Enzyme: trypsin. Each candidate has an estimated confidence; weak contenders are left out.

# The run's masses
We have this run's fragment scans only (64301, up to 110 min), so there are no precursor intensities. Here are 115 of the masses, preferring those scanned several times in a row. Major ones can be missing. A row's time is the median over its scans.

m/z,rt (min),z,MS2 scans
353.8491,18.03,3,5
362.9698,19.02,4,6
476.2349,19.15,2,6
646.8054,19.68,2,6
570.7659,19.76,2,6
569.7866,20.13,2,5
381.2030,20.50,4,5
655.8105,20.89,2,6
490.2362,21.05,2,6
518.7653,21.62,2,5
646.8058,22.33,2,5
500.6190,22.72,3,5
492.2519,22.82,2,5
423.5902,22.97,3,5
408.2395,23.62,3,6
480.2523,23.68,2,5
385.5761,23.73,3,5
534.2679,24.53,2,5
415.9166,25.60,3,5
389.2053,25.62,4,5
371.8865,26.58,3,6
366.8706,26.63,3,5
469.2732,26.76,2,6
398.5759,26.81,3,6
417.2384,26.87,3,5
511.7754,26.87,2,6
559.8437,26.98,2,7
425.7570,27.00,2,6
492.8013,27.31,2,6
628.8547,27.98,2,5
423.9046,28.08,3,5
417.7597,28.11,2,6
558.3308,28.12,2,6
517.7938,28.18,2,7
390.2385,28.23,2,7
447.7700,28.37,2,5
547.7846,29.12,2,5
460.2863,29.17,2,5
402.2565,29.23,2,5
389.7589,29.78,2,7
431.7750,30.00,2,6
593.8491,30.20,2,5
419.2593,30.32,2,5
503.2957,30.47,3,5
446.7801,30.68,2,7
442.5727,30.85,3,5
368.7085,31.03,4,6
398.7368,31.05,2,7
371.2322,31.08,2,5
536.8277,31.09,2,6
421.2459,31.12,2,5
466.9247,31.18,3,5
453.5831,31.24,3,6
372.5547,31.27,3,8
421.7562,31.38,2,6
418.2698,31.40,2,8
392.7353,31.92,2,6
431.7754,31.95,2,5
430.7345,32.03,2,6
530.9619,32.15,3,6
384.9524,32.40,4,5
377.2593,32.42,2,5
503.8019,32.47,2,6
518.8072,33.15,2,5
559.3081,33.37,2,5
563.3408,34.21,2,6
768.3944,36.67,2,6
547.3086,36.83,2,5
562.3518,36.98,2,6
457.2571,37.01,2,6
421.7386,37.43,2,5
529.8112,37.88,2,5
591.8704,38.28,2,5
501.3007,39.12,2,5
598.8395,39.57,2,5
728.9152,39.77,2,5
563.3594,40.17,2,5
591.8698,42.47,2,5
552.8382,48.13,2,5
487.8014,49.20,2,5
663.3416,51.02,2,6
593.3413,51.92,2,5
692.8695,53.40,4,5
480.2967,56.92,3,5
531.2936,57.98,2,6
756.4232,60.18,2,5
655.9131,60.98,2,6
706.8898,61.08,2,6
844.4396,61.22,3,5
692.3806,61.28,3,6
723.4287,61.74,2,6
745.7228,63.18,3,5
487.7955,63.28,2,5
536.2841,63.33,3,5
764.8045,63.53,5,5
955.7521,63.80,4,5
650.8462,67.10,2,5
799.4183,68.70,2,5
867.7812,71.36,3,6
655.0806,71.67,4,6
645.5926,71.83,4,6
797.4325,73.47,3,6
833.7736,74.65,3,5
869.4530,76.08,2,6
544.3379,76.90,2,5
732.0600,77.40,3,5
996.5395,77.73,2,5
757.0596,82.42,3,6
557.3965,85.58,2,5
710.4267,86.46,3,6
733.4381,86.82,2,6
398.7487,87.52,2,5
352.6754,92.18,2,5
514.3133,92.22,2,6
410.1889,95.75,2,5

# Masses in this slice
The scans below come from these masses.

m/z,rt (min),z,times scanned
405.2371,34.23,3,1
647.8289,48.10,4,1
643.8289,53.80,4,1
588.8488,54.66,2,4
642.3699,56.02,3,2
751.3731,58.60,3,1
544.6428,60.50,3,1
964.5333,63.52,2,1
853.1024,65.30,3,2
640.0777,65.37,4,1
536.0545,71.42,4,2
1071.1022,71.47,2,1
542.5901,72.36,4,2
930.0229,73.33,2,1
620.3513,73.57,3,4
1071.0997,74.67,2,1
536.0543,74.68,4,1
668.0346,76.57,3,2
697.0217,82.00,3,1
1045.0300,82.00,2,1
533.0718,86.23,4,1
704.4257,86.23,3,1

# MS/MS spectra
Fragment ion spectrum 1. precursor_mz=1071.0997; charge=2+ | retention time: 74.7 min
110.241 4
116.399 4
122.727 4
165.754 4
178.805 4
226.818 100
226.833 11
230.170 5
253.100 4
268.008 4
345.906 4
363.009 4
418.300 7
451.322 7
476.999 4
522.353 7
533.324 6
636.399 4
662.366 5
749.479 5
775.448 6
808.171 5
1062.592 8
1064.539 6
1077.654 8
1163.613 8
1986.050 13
Fragment assignments:
451.322,y1
522.353,y2
636.399,y3
749.479,y4
1077.654,y7
418.300,b1
533.324,b2
662.366,b3
775.448,b4
1064.539,b7
1163.613,b8
1062.592,p-NH3^2
First choice: (+304.21)-IDQ(+0.98)LSSDVQTLNAK(+304.21) - almost certain, 99%

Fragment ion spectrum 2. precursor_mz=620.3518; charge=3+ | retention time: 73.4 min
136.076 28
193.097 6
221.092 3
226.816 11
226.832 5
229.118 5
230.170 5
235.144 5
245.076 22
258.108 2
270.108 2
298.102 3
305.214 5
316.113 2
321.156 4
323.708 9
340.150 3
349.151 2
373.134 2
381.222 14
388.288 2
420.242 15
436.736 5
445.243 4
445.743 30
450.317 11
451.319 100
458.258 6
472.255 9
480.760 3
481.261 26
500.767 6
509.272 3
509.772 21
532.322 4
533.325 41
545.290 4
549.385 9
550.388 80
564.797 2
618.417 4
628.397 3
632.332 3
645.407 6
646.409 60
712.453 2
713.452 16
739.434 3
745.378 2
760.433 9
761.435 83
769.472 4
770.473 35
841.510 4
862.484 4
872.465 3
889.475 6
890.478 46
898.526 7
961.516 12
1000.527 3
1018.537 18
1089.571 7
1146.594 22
Fragment assignments:
451.319,y1
550.388,y2
713.452,y3
770.473,y4
841.510,y5
898.526,y6
420.242,b1
533.325,b2
646.409,b3
761.435,b4
890.478,b5
961.516,b6
1018.537,b7
1089.571,b8
1146.594,b9
628.397,b3-H2O
872.465,b5-H2O
1000.527,b7-H2O
618.417,a3
862.484,a5
193.097,internal-GY-CO
221.092,internal-GY
229.118,internal-LD
245.076,internal-DE
258.108,internal-EAG
298.102,internal-DEA-H2O
316.113,internal-DEA
349.151,internal-GAGY
373.134,internal-DEAG
136.076,immonium Y
305.214,whole tag
First choice: (+304.21)-DLLDEAGAGYVK(+304.21) - almost certain, 99%

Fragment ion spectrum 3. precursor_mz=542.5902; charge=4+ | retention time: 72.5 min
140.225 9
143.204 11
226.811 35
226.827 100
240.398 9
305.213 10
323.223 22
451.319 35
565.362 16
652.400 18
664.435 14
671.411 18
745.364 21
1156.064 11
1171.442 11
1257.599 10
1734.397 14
Fragment assignments: -
First choice: none found

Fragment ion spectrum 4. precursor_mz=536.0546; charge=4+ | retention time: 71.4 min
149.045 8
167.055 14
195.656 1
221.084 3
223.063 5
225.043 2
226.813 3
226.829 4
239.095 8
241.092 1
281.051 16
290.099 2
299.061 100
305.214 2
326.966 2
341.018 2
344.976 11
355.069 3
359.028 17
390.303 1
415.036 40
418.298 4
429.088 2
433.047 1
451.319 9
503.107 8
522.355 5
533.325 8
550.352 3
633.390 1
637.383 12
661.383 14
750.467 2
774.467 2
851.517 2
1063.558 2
Same neutral mass as scan 1, at another charge, but 3 min earlier. A modification may sit on another residue here, which would move the fragments between the two sites. Recurring here: scan 1's b1, b2, y1 and y2.
Fragment assignments:
451.319,y1
522.355,y2
637.383,y3
750.467,y4
851.517,y5
418.298,b1
533.325,b2
661.383,b3
774.467,b4
1063.558,b7
390.303,a1
633.390,a3
305.214,whole tag
First choice: (+304.21)-IDQLSSDVQTLN(+0.98)AK(+304.21) - almost certain, 99%

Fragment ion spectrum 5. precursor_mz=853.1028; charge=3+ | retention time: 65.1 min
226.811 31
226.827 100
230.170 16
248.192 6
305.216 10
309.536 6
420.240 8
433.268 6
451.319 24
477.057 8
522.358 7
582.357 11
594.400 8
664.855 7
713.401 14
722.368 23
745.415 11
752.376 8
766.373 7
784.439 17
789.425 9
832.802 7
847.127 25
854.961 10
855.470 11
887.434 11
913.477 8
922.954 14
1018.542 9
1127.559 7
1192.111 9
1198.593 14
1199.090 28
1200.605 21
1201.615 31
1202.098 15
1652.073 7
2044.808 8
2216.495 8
Fragment assignments:
451.319,y1
582.357,y2
713.401,y3
784.439,y4
855.470,y5
420.240,b1
664.855,b6^2
722.368,b7^2
887.434,b10^2
922.954,b11^2
305.216,whole tag
First choice: (+304.21)-N(+0.98)EMSK(+304.21)EDMQAAMMK(+304.21) - almost certain, 98%

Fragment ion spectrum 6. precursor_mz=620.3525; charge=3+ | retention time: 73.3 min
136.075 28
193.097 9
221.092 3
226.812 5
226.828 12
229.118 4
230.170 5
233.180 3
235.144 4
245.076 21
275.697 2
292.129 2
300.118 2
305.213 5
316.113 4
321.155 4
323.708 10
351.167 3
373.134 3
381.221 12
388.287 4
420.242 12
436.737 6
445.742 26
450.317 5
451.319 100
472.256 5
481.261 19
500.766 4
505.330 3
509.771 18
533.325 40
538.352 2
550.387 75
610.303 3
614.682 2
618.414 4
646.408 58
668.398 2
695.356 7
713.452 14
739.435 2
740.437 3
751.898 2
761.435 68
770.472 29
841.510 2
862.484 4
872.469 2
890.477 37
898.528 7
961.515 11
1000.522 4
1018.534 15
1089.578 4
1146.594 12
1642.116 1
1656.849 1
The same precursor as scan 2 and at about the same time. The peaks in common include that scan's b8, b9, y1, y2, y3, y4, y5 and y6.
Fragment assignments:
451.319,y1
550.387,y2
275.697,y2^2
713.452,y3
770.472,y4
841.510,y5
898.528,y6
420.242,b1
533.325,b2
646.408,b3
761.435,b4
890.477,b5
961.515,b6
1018.534,b7
1089.578,b8
1146.594,b9
872.469,b5-H2O
1000.522,b7-H2O
505.330,a2
618.414,a3
862.484,a5
193.097,internal-GY-CO
221.092,internal-GY
229.118,internal-LD
245.076,internal-DE
292.129,internal-AGY
316.113,internal-DEA
373.134,internal-DEAG
136.075,immonium Y
305.213,whole tag
First choice: (+304.21)-DLLDEAGAGYVK(+304.21) - almost certain, 99%

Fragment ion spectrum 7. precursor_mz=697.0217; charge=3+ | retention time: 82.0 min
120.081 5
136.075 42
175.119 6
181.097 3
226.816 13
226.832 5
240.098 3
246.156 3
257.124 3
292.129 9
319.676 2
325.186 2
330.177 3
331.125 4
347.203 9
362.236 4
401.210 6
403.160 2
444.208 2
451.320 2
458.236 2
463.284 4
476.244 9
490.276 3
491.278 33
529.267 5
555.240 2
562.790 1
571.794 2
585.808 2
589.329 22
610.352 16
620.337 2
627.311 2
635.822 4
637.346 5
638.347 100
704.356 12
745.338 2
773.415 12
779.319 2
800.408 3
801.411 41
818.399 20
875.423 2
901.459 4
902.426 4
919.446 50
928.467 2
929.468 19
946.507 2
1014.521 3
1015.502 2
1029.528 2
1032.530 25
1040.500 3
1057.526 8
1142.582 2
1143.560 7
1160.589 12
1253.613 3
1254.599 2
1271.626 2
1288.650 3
Fragment assignments:
175.119,y1
246.156,y2
347.203,y3
476.244,y4
589.329,y5
704.356,y6
818.399,y7
919.446,y8
1032.530,y9
1160.589,y10
1288.650,y11
362.236,b1
491.278,b2
638.347,b3
801.411,b4
929.468,b5
1057.526,b6
330.177,y3-NH3
458.236,y4-H2O
902.426,y8-NH3
1014.521,y9-H2O
1015.502,y9-NH3
1142.582,y10-H2O
1143.560,y10-NH3
571.794,y10-H2O^2
1271.626,y11-NH3
635.822,y11-H2O^2
620.337,b3-H2O
1040.500,b6-NH3
463.284,a2
610.352,a3
773.415,a4
1029.528,a6
257.124,internal-QQ
292.129,internal-YQ
331.125,internal-TND
444.208,internal-LTND
120.081,immonium F
136.075,immonium Y
First choice: (+304.21)-GEFYQQLTNDLETAR - almost certain, 99%

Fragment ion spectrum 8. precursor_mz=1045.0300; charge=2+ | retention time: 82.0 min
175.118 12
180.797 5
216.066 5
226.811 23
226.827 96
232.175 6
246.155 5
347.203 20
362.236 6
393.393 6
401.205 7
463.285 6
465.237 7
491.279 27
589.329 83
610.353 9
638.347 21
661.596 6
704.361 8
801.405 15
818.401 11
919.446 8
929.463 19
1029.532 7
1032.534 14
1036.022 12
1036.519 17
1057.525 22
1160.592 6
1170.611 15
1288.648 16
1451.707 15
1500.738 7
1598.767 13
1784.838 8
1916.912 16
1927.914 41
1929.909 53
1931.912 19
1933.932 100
The same neutral mass as scan 7, in a different charge state and at about the same time. Shared peaks include scan 7's y3, y5, y6, y7, y8, y9, y10 and y11.
Fragment assignments:
175.118,y1
246.155,y2
347.203,y3
589.329,y5
704.361,y6
818.401,y7
919.446,y8
1032.534,y9
1160.592,y10
1288.648,y11
1451.707,y12
1598.767,y13
362.236,b1
491.279,b2
638.347,b3
801.405,b4
929.463,b5
1057.525,b6
1170.611,b7
1500.738,b10
463.285,a2
610.353,a3
1029.532,a6
1036.022,p-H2O^2
1036.519,p-NH3^2
First choice: (+304.21)-GEFYQQLTNDLETAR - almost certain, 99%

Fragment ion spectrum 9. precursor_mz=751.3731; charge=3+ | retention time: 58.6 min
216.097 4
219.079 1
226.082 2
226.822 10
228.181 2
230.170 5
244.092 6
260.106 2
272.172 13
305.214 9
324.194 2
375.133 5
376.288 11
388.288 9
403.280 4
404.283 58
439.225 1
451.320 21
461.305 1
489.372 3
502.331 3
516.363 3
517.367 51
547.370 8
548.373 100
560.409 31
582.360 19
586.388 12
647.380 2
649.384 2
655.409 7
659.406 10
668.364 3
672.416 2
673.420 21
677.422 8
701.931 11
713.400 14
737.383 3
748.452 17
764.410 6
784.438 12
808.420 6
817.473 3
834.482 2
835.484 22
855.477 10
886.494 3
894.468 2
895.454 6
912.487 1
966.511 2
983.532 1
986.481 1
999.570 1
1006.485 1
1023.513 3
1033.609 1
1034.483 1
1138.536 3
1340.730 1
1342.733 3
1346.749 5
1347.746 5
Against scan 5, the neutral mass is about 305.19 Da lighter. Recurring here: scan 5's y1, y2, y3, y4 and y5.
Fragment assignments:
451.320,y1
582.360,y2
713.400,y3
784.438,y4
855.477,y5
983.532,y6
244.092,b2
375.133,b3
894.468,b5
1023.513,b6
1138.536,b7
966.511,y6-NH3
226.082,b2-H2O
439.225,b5-NH3^2
1006.485,b6-NH3
216.097,a2
305.214,whole tag
First choice: NEMSK(+304.21)EDMQAAMMK(+304.21) - almost certain, 99%

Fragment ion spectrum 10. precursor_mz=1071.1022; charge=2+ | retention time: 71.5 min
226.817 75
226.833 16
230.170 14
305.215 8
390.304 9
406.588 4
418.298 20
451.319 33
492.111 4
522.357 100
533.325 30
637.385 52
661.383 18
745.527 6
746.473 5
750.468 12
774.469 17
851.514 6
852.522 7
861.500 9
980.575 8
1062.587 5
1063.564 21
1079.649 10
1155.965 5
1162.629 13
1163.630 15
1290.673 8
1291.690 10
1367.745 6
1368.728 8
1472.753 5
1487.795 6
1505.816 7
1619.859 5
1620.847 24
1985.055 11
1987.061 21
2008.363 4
The same neutral mass as scan 4, at another charge and at about the same time. The peaks in common include scan 4's b3, b4, b7, y1, y2, y3, y4 and y5.
Fragment assignments:
451.319,y1
522.357,y2
637.385,y3
750.468,y4
851.514,y5
1367.745,y10
418.298,b1
533.325,b2
661.383,b3
774.469,b4
861.500,b5
1063.564,b7
1162.629,b8
1619.859,b12
1487.795,b11-NH3
390.304,a1
746.473,a4
1062.587,p-NH3^2
305.215,whole tag
1163.630,b8 13C
First choice: (+304.21)-IDQLSSDVQTLN(+0.98)AK(+304.21) - almost certain, 99%

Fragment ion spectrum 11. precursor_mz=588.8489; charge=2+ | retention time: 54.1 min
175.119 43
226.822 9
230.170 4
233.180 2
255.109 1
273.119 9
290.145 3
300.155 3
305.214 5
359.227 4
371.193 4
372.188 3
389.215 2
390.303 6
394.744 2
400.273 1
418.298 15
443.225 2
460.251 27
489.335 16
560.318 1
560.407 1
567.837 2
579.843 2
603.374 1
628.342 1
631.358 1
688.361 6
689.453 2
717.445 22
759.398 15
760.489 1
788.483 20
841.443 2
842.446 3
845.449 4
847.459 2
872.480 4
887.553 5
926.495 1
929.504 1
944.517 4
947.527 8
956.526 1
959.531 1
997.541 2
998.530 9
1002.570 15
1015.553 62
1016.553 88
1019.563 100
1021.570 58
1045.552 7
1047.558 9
Fragment assignments:
175.119,y1
290.145,y2
389.215,y3
460.251,y4
688.361,y6
759.398,y7
418.298,b1
489.335,b2
717.445,b4
788.483,b5
887.553,b6
1002.570,b7
273.119,y2-NH3
372.188,y3-NH3
443.225,y4-NH3
390.303,a1
560.407,a3
689.453,a4
760.489,a5
579.843,p-H2O^2
300.155,internal-AVE
371.193,internal-AVEA
305.214,whole tag
First choice: (+304.21)-LAVEAVDR - almost certain, 99%

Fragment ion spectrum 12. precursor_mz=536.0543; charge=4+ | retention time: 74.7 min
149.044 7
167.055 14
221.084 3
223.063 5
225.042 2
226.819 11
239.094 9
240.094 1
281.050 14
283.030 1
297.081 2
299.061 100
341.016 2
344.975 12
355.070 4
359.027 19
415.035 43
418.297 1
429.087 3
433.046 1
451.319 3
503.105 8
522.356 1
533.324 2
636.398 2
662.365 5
The same precursor as scan 4, but 3 min later. A modification may sit on another residue here, which would move the fragments between the two sites. Recurring here: that scan's b1, b2, y1 and y2.
Fragment assignments:
451.319,y1
522.356,y2
636.398,y3
418.297,b1
533.324,b2
662.365,b3
First choice: (+304.21)-IDQ(+0.98)LSSDVQTLNAK(+304.21) - more likely than not, 75%

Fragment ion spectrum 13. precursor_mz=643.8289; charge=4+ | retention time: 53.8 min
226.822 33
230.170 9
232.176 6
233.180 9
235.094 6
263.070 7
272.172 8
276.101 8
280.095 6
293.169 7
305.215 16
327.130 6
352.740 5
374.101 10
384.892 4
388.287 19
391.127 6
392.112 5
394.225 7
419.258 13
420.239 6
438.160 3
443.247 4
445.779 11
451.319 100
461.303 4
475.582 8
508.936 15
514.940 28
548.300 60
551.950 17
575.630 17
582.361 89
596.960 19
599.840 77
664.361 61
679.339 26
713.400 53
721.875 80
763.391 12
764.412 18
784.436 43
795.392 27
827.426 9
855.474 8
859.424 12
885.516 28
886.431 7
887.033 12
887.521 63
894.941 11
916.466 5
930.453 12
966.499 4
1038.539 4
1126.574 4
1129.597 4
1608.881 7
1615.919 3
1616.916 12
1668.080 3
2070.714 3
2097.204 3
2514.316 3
Compared with scan 9, the neutral mass is about 320.19 Da heavier. Shared peaks include scan 9's y1, y2, y3, y4 and y5.
Fragment assignments:
451.319,y1
582.361,y2
713.400,y3
784.436,y4
855.474,y5
419.258,b1
548.300,b2
679.339,b3
599.840,b5^2
664.361,b6^2
721.875,b7^2
795.392,b8^2
859.424,b9^2
894.941,b10^2
930.453,b11^2
966.499,y6-NH3
886.431,b10-NH3^2
263.070,internal-DM(+15.99)
276.101,internal-M(+15.99)Q
374.101,internal-EDM(+15.99)-H2O
391.127,internal-DM(+15.99)Q
392.112,internal-EDM(+15.99)
764.412,internal-SK(+304.21)ED
305.215,whole tag
First choice: (+304.21)-NEMSK(+304.21)EDM(+15.99)QAAMMK(+304.21) - almost certain, 99%

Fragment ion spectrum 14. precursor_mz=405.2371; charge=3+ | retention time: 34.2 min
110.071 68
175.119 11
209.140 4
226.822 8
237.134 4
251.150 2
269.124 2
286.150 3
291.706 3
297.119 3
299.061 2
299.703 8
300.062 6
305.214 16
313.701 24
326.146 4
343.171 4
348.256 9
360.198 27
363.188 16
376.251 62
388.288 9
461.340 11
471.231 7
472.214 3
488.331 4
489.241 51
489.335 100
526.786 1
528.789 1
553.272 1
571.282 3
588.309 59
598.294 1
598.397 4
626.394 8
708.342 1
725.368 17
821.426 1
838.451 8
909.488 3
Fragment assignments:
175.119,y1
360.198,y3
489.241,y4
588.309,y5
725.368,y6
363.188,y6^2
838.451,y7
376.251,b1
489.335,b2
626.394,b3
313.701,b3^2
286.150,y2-NH3
343.171,y3-NH3
471.231,y4-H2O
472.214,y4-NH3
571.282,y5-NH3
708.342,y6-NH3
821.426,y7-NH3
348.256,a1
461.340,a2
598.397,a3
209.140,internal-HV-CO
237.134,internal-HV
251.150,internal-LH
110.071,immonium H
305.214,whole tag
First choice: (+304.21)-ALHVEGQR - almost certain, 99%

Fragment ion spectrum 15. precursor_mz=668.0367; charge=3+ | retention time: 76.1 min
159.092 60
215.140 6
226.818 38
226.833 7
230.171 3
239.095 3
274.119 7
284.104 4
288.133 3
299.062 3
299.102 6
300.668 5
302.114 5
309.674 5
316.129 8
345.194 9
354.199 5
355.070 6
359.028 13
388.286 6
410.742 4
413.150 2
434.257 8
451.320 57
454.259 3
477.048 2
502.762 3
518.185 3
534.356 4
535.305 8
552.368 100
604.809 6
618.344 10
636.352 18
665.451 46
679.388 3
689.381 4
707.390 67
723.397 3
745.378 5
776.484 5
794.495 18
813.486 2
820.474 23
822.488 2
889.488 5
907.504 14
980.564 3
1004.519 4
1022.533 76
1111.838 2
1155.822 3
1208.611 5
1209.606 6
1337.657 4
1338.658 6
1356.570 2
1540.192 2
Fragment assignments:
451.320,y1
552.368,y2
665.451,y3
794.495,y4
980.564,y5
434.257,b1
535.305,b2
636.352,b3
707.390,b4
820.474,b5
907.504,b6
1022.533,b7
1208.611,b8
1337.657,b9
534.356,y2-H2O
776.484,y4-H2O
618.344,b3-H2O
689.381,b4-H2O
889.488,b6-H2O
1004.519,b7-H2O
215.140,internal-IT
274.119,internal-DW-CO
288.133,internal-WE-CO
302.114,internal-DW
316.129,internal-WE
518.185,internal-SDWE
159.092,immonium W
1209.606,b8 13C
1338.658,b9 13C
First choice: (+304.21)-ETTALSDWEITK(+304.21) - almost certain, 99%

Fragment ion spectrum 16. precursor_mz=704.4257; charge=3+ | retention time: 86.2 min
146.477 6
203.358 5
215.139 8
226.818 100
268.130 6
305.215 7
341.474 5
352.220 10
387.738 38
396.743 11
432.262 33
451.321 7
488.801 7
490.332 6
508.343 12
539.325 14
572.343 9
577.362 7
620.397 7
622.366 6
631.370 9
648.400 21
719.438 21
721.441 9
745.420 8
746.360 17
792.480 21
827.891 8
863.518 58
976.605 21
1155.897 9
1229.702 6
Fragment assignments:
451.321,y1
508.343,y2
577.362,y3
648.400,y4
719.438,y5
620.397,b3
721.441,b4
792.480,b5
863.518,b6
976.605,b7
490.332,y2-H2O
631.370,y4-NH3
305.215,whole tag
First choice: (+304.21)-TTLTAAITTTLAAS(-18.01)GK(+304.21) - highly likely, 90%

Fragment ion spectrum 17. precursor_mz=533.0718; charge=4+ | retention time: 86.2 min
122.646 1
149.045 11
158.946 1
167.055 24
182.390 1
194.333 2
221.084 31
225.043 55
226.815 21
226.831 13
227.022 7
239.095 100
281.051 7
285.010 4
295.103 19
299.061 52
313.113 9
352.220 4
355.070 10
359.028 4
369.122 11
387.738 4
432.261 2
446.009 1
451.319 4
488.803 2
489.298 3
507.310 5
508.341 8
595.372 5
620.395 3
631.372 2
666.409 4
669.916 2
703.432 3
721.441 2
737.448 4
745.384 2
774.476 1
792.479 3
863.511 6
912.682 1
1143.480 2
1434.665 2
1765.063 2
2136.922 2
Compared with scan 16, this peptide measures about 18.00 Da heavier. The peaks in common include scan 16's b3, b4, b5, b6, y1 and y2. Shifted by that mass: scan 16's y3 to 595.372, y4 to 666.409, y5 to 737.448.
Fragment assignments:
451.319,y1
508.341,y2
595.372,y3
666.409,y4
737.448,y5
507.310,b2
620.395,b3
721.441,b4
792.479,b5
863.511,b6
489.298,b2-H2O
703.432,b4-H2O
774.476,b5-H2O
First choice: (+304.21)-TTLTAAITTTLAASGK(+304.21) - highly likely, 90%

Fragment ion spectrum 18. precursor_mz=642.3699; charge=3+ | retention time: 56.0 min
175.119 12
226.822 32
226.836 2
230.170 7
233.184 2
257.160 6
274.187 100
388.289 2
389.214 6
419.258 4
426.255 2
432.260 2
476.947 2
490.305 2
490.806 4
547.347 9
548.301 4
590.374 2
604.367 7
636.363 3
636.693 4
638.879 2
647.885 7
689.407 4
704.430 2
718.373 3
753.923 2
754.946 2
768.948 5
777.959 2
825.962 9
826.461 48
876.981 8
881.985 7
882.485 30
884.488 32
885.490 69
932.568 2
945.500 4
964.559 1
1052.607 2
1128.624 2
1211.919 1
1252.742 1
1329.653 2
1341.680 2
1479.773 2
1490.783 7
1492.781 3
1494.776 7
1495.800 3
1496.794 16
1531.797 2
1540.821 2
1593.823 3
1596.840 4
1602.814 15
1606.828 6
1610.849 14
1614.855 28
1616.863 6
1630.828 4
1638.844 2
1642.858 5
Fragment assignments:
175.119,y1
274.187,y2
389.214,y3
718.373,y6
945.500,y8
689.407,y9^2
753.923,y10^2
419.258,b1
548.301,b2
490.806,b3^2
547.347,b4^2
604.367,b5^2
647.885,b6^2
704.430,b7^2
768.948,b8^2
826.461,b9^2
257.160,y2-NH3
638.879,b6-H2O^2
636.363,p-H2O^3
636.693,p-NH3^3
First choice: (+304.21)-NEK(+304.21)LNSLEDVR - almost certain, 99%

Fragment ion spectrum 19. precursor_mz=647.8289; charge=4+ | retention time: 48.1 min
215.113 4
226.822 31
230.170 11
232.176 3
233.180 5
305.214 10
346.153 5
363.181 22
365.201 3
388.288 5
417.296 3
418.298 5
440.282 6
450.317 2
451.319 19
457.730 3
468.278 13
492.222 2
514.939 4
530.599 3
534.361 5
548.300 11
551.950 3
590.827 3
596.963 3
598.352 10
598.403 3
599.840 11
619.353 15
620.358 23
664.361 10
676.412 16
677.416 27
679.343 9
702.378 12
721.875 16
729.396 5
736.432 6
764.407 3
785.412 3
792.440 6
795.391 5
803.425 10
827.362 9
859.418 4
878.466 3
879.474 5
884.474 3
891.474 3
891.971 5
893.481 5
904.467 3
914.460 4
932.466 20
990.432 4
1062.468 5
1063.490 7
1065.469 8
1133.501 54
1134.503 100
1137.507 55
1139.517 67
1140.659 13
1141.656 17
Against scan 13, the neutral mass is about 16.00 Da heavier. Shared peaks include scan 13's b2, b3, b5^2, b6^2, b7^2, b8^2, b9^2 and y1. Moved by the same mass: that scan's y2 to 598.352, y3 to 729.396.
Fragment assignments:
451.319,y1
598.352,y2
729.396,y3
365.201,y3^2
548.300,b2
679.343,b3
599.840,b5^2
664.361,b6^2
721.875,b7^2
795.391,b8^2
859.418,b9^2
736.432,y4-CH4SO
305.214,whole tag
First choice: (+304.21)-NEMSK(+304.21)EDM(+15.99)QAAMM(+15.99)K(+304.21) - highly likely, 85%
Likely also present: (+304.21)-YYATEMGR [z=2] - y3 363.181, y4 492.222, b3 702.378, b4 803.425, b5 932.466

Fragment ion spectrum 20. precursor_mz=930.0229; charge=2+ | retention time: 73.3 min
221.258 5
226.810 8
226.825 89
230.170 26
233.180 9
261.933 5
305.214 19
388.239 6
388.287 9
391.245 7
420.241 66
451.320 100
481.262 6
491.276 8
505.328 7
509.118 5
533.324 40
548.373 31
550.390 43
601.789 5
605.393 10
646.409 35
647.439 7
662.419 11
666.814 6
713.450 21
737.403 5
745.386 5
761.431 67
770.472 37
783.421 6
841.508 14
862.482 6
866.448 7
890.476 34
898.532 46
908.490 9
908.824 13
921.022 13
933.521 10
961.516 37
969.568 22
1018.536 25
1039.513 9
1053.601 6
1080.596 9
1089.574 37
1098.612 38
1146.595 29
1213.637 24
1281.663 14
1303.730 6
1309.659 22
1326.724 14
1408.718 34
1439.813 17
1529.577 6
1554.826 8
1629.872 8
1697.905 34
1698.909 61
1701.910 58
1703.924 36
Same neutral mass as scan 2, in a different charge state and at about the same time. Shared peaks include scan 2's b8, b9, y1, y2, y3, y4, y5 and y6.
Fragment assignments:
451.320,y1
550.390,y2
713.450,y3
770.472,y4
841.508,y5
898.532,y6
969.568,y7
1098.612,y8
1213.637,y9
1326.724,y10
1439.813,y11
420.241,b1
533.324,b2
646.409,b3
761.431,b4
890.476,b5
961.516,b6
1018.536,b7
1089.574,b8
1146.595,b9
1309.659,b10
1408.718,b11
1080.596,y8-H2O
505.328,a2
862.482,a5
933.521,a6
1281.663,a10
921.022,p-H2O^2
305.214,whole tag
First choice: (+304.21)-DLLDEAGAGYVK(+304.21) - almost certain, 99%

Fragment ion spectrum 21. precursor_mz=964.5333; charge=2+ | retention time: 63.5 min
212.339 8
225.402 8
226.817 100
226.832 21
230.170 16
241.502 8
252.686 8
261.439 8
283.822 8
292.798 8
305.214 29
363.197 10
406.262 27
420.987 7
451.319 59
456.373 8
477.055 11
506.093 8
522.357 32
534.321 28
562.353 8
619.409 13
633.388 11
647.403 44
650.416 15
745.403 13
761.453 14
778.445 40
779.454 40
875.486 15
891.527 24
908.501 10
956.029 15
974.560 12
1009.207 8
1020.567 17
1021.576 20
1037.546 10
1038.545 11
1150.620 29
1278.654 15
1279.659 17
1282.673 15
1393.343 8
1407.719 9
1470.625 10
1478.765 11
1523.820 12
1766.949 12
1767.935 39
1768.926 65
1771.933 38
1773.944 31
Fragment assignments:
451.319,y1
522.357,y2
650.416,y3
779.454,y4
908.501,y5
1037.546,y6
1150.620,y7
406.262,b1
534.321,b2
647.403,b3
778.445,b4
891.527,b5
1020.567,b6
1278.654,b8
633.388,y3-NH3
761.453,y4-H2O
619.409,a3
956.029,p-NH3^2
305.214,whole tag
1021.576,b6 13C
1038.545,y6 13C
1279.659,b8 13C
First choice: (+304.21)-TQLMLEEEQAK(+304.21) - almost certain, 99%

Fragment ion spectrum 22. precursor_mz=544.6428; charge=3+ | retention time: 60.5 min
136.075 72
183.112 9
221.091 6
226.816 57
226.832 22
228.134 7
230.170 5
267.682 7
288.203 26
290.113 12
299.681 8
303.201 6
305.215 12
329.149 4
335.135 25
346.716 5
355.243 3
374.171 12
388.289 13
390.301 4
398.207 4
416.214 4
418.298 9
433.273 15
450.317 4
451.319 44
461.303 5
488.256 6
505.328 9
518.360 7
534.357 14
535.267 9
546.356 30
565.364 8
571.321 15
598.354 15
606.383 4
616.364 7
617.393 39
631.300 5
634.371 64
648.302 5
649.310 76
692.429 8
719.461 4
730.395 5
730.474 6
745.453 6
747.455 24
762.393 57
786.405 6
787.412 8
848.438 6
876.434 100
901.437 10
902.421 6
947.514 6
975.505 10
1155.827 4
Fragment assignments:
451.319,y1
598.354,y2
299.681,y2^2
418.298,b1
505.328,b2
634.371,b3
747.455,b4
534.357,y2-CH4SO
267.682,y2-CH4SO^2
692.429,y4-CH4SO
616.364,b3-H2O
390.301,a1
719.461,a4
305.215,whole tag
First choice: (+304.21)-LSEIESAM(+15.99)K(+304.21) - almost certain, 98%

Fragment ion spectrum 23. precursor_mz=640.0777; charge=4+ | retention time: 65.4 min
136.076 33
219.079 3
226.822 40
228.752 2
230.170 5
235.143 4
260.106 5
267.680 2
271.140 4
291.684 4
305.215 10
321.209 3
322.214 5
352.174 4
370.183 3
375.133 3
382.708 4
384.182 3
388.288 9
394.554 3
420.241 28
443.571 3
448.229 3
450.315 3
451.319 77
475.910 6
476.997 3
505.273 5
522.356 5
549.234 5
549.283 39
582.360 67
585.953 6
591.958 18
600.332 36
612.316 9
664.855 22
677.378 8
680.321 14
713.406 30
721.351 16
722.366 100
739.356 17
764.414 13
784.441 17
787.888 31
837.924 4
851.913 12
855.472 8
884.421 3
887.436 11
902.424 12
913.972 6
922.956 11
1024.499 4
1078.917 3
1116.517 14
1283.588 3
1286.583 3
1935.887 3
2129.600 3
The same neutral mass as scan 5, at another charge and at about the same time. The peaks in common include that scan's b7^2, b10^2, b11^2, y1, y2, y3, y4 and y5.
Fragment assignments:
451.319,y1
582.360,y2
291.684,y2^2
713.406,y3
784.441,y4
855.472,y5
420.241,b1
549.283,b2
680.321,b3
600.332,b5^2
664.855,b6^2
722.366,b7^2
787.888,b8^2
851.913,b9^2
887.436,b10^2
922.956,b11^2
219.079,internal-MS
260.106,internal-MQ
271.140,internal-QAA
375.133,internal-DMQ
677.378,internal-K(+304.21)ED
764.414,internal-SK(+304.21)ED
305.215,whole tag
First choice: (+304.21)-N(+0.98)EMSK(+304.21)EDMQAAMMK(+304.21) - almost certain, 99%

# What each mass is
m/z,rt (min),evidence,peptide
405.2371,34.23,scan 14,(+304.21)-ALHVEGQR
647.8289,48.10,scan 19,(+304.21)-NEMSK(+304.21)EDM(+15.99)QAAMM(+15.99)K(+304.21)
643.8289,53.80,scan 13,(+304.21)-NEMSK(+304.21)EDM(+15.99)QAAMMK(+304.21)
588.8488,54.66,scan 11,(+304.21)-LAVEAVDR
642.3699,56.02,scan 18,(+304.21)-NEK(+304.21)LNSLEDVR
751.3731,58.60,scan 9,NEMSK(+304.21)EDMQAAMMK(+304.21)
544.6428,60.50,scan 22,(+304.21)-LSEIESAM(+15.99)K(+304.21)
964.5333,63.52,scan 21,(+304.21)-TQLMLEEEQAK(+304.21)
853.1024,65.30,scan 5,(+304.21)-N(+0.98)EMSK(+304.21)EDMQAAMMK(+304.21)
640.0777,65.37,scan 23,(+304.21)-N(+0.98)EMSK(+304.21)EDMQAAMMK(+304.21)
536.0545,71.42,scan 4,(+304.21)-IDQLSSDVQTLN(+0.98)AK(+304.21)
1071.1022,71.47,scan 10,(+304.21)-IDQLSSDVQTLN(+0.98)AK(+304.21)
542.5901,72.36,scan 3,unlabelled
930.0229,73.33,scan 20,(+304.21)-DLLDEAGAGYVK(+304.21)
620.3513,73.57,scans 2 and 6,(+304.21)-DLLDEAGAGYVK(+304.21)
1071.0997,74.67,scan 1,(+304.21)-IDQ(+0.98)LSSDVQTLNAK(+304.21)
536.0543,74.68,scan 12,(+304.21)-IDQ(+0.98)LSSDVQTLNAK(+304.21) (uncertain)
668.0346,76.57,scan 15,(+304.21)-ETTALSDWEITK(+304.21)
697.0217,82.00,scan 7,(+304.21)-GEFYQQLTNDLETAR
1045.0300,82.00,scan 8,(+304.21)-GEFYQQLTNDLETAR
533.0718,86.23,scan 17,(+304.21)-TTLTAAITTTLAASGK(+304.21)
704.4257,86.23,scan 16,(+304.21)-TTLTAAITTTLAAS(-18.01)GK(+304.21)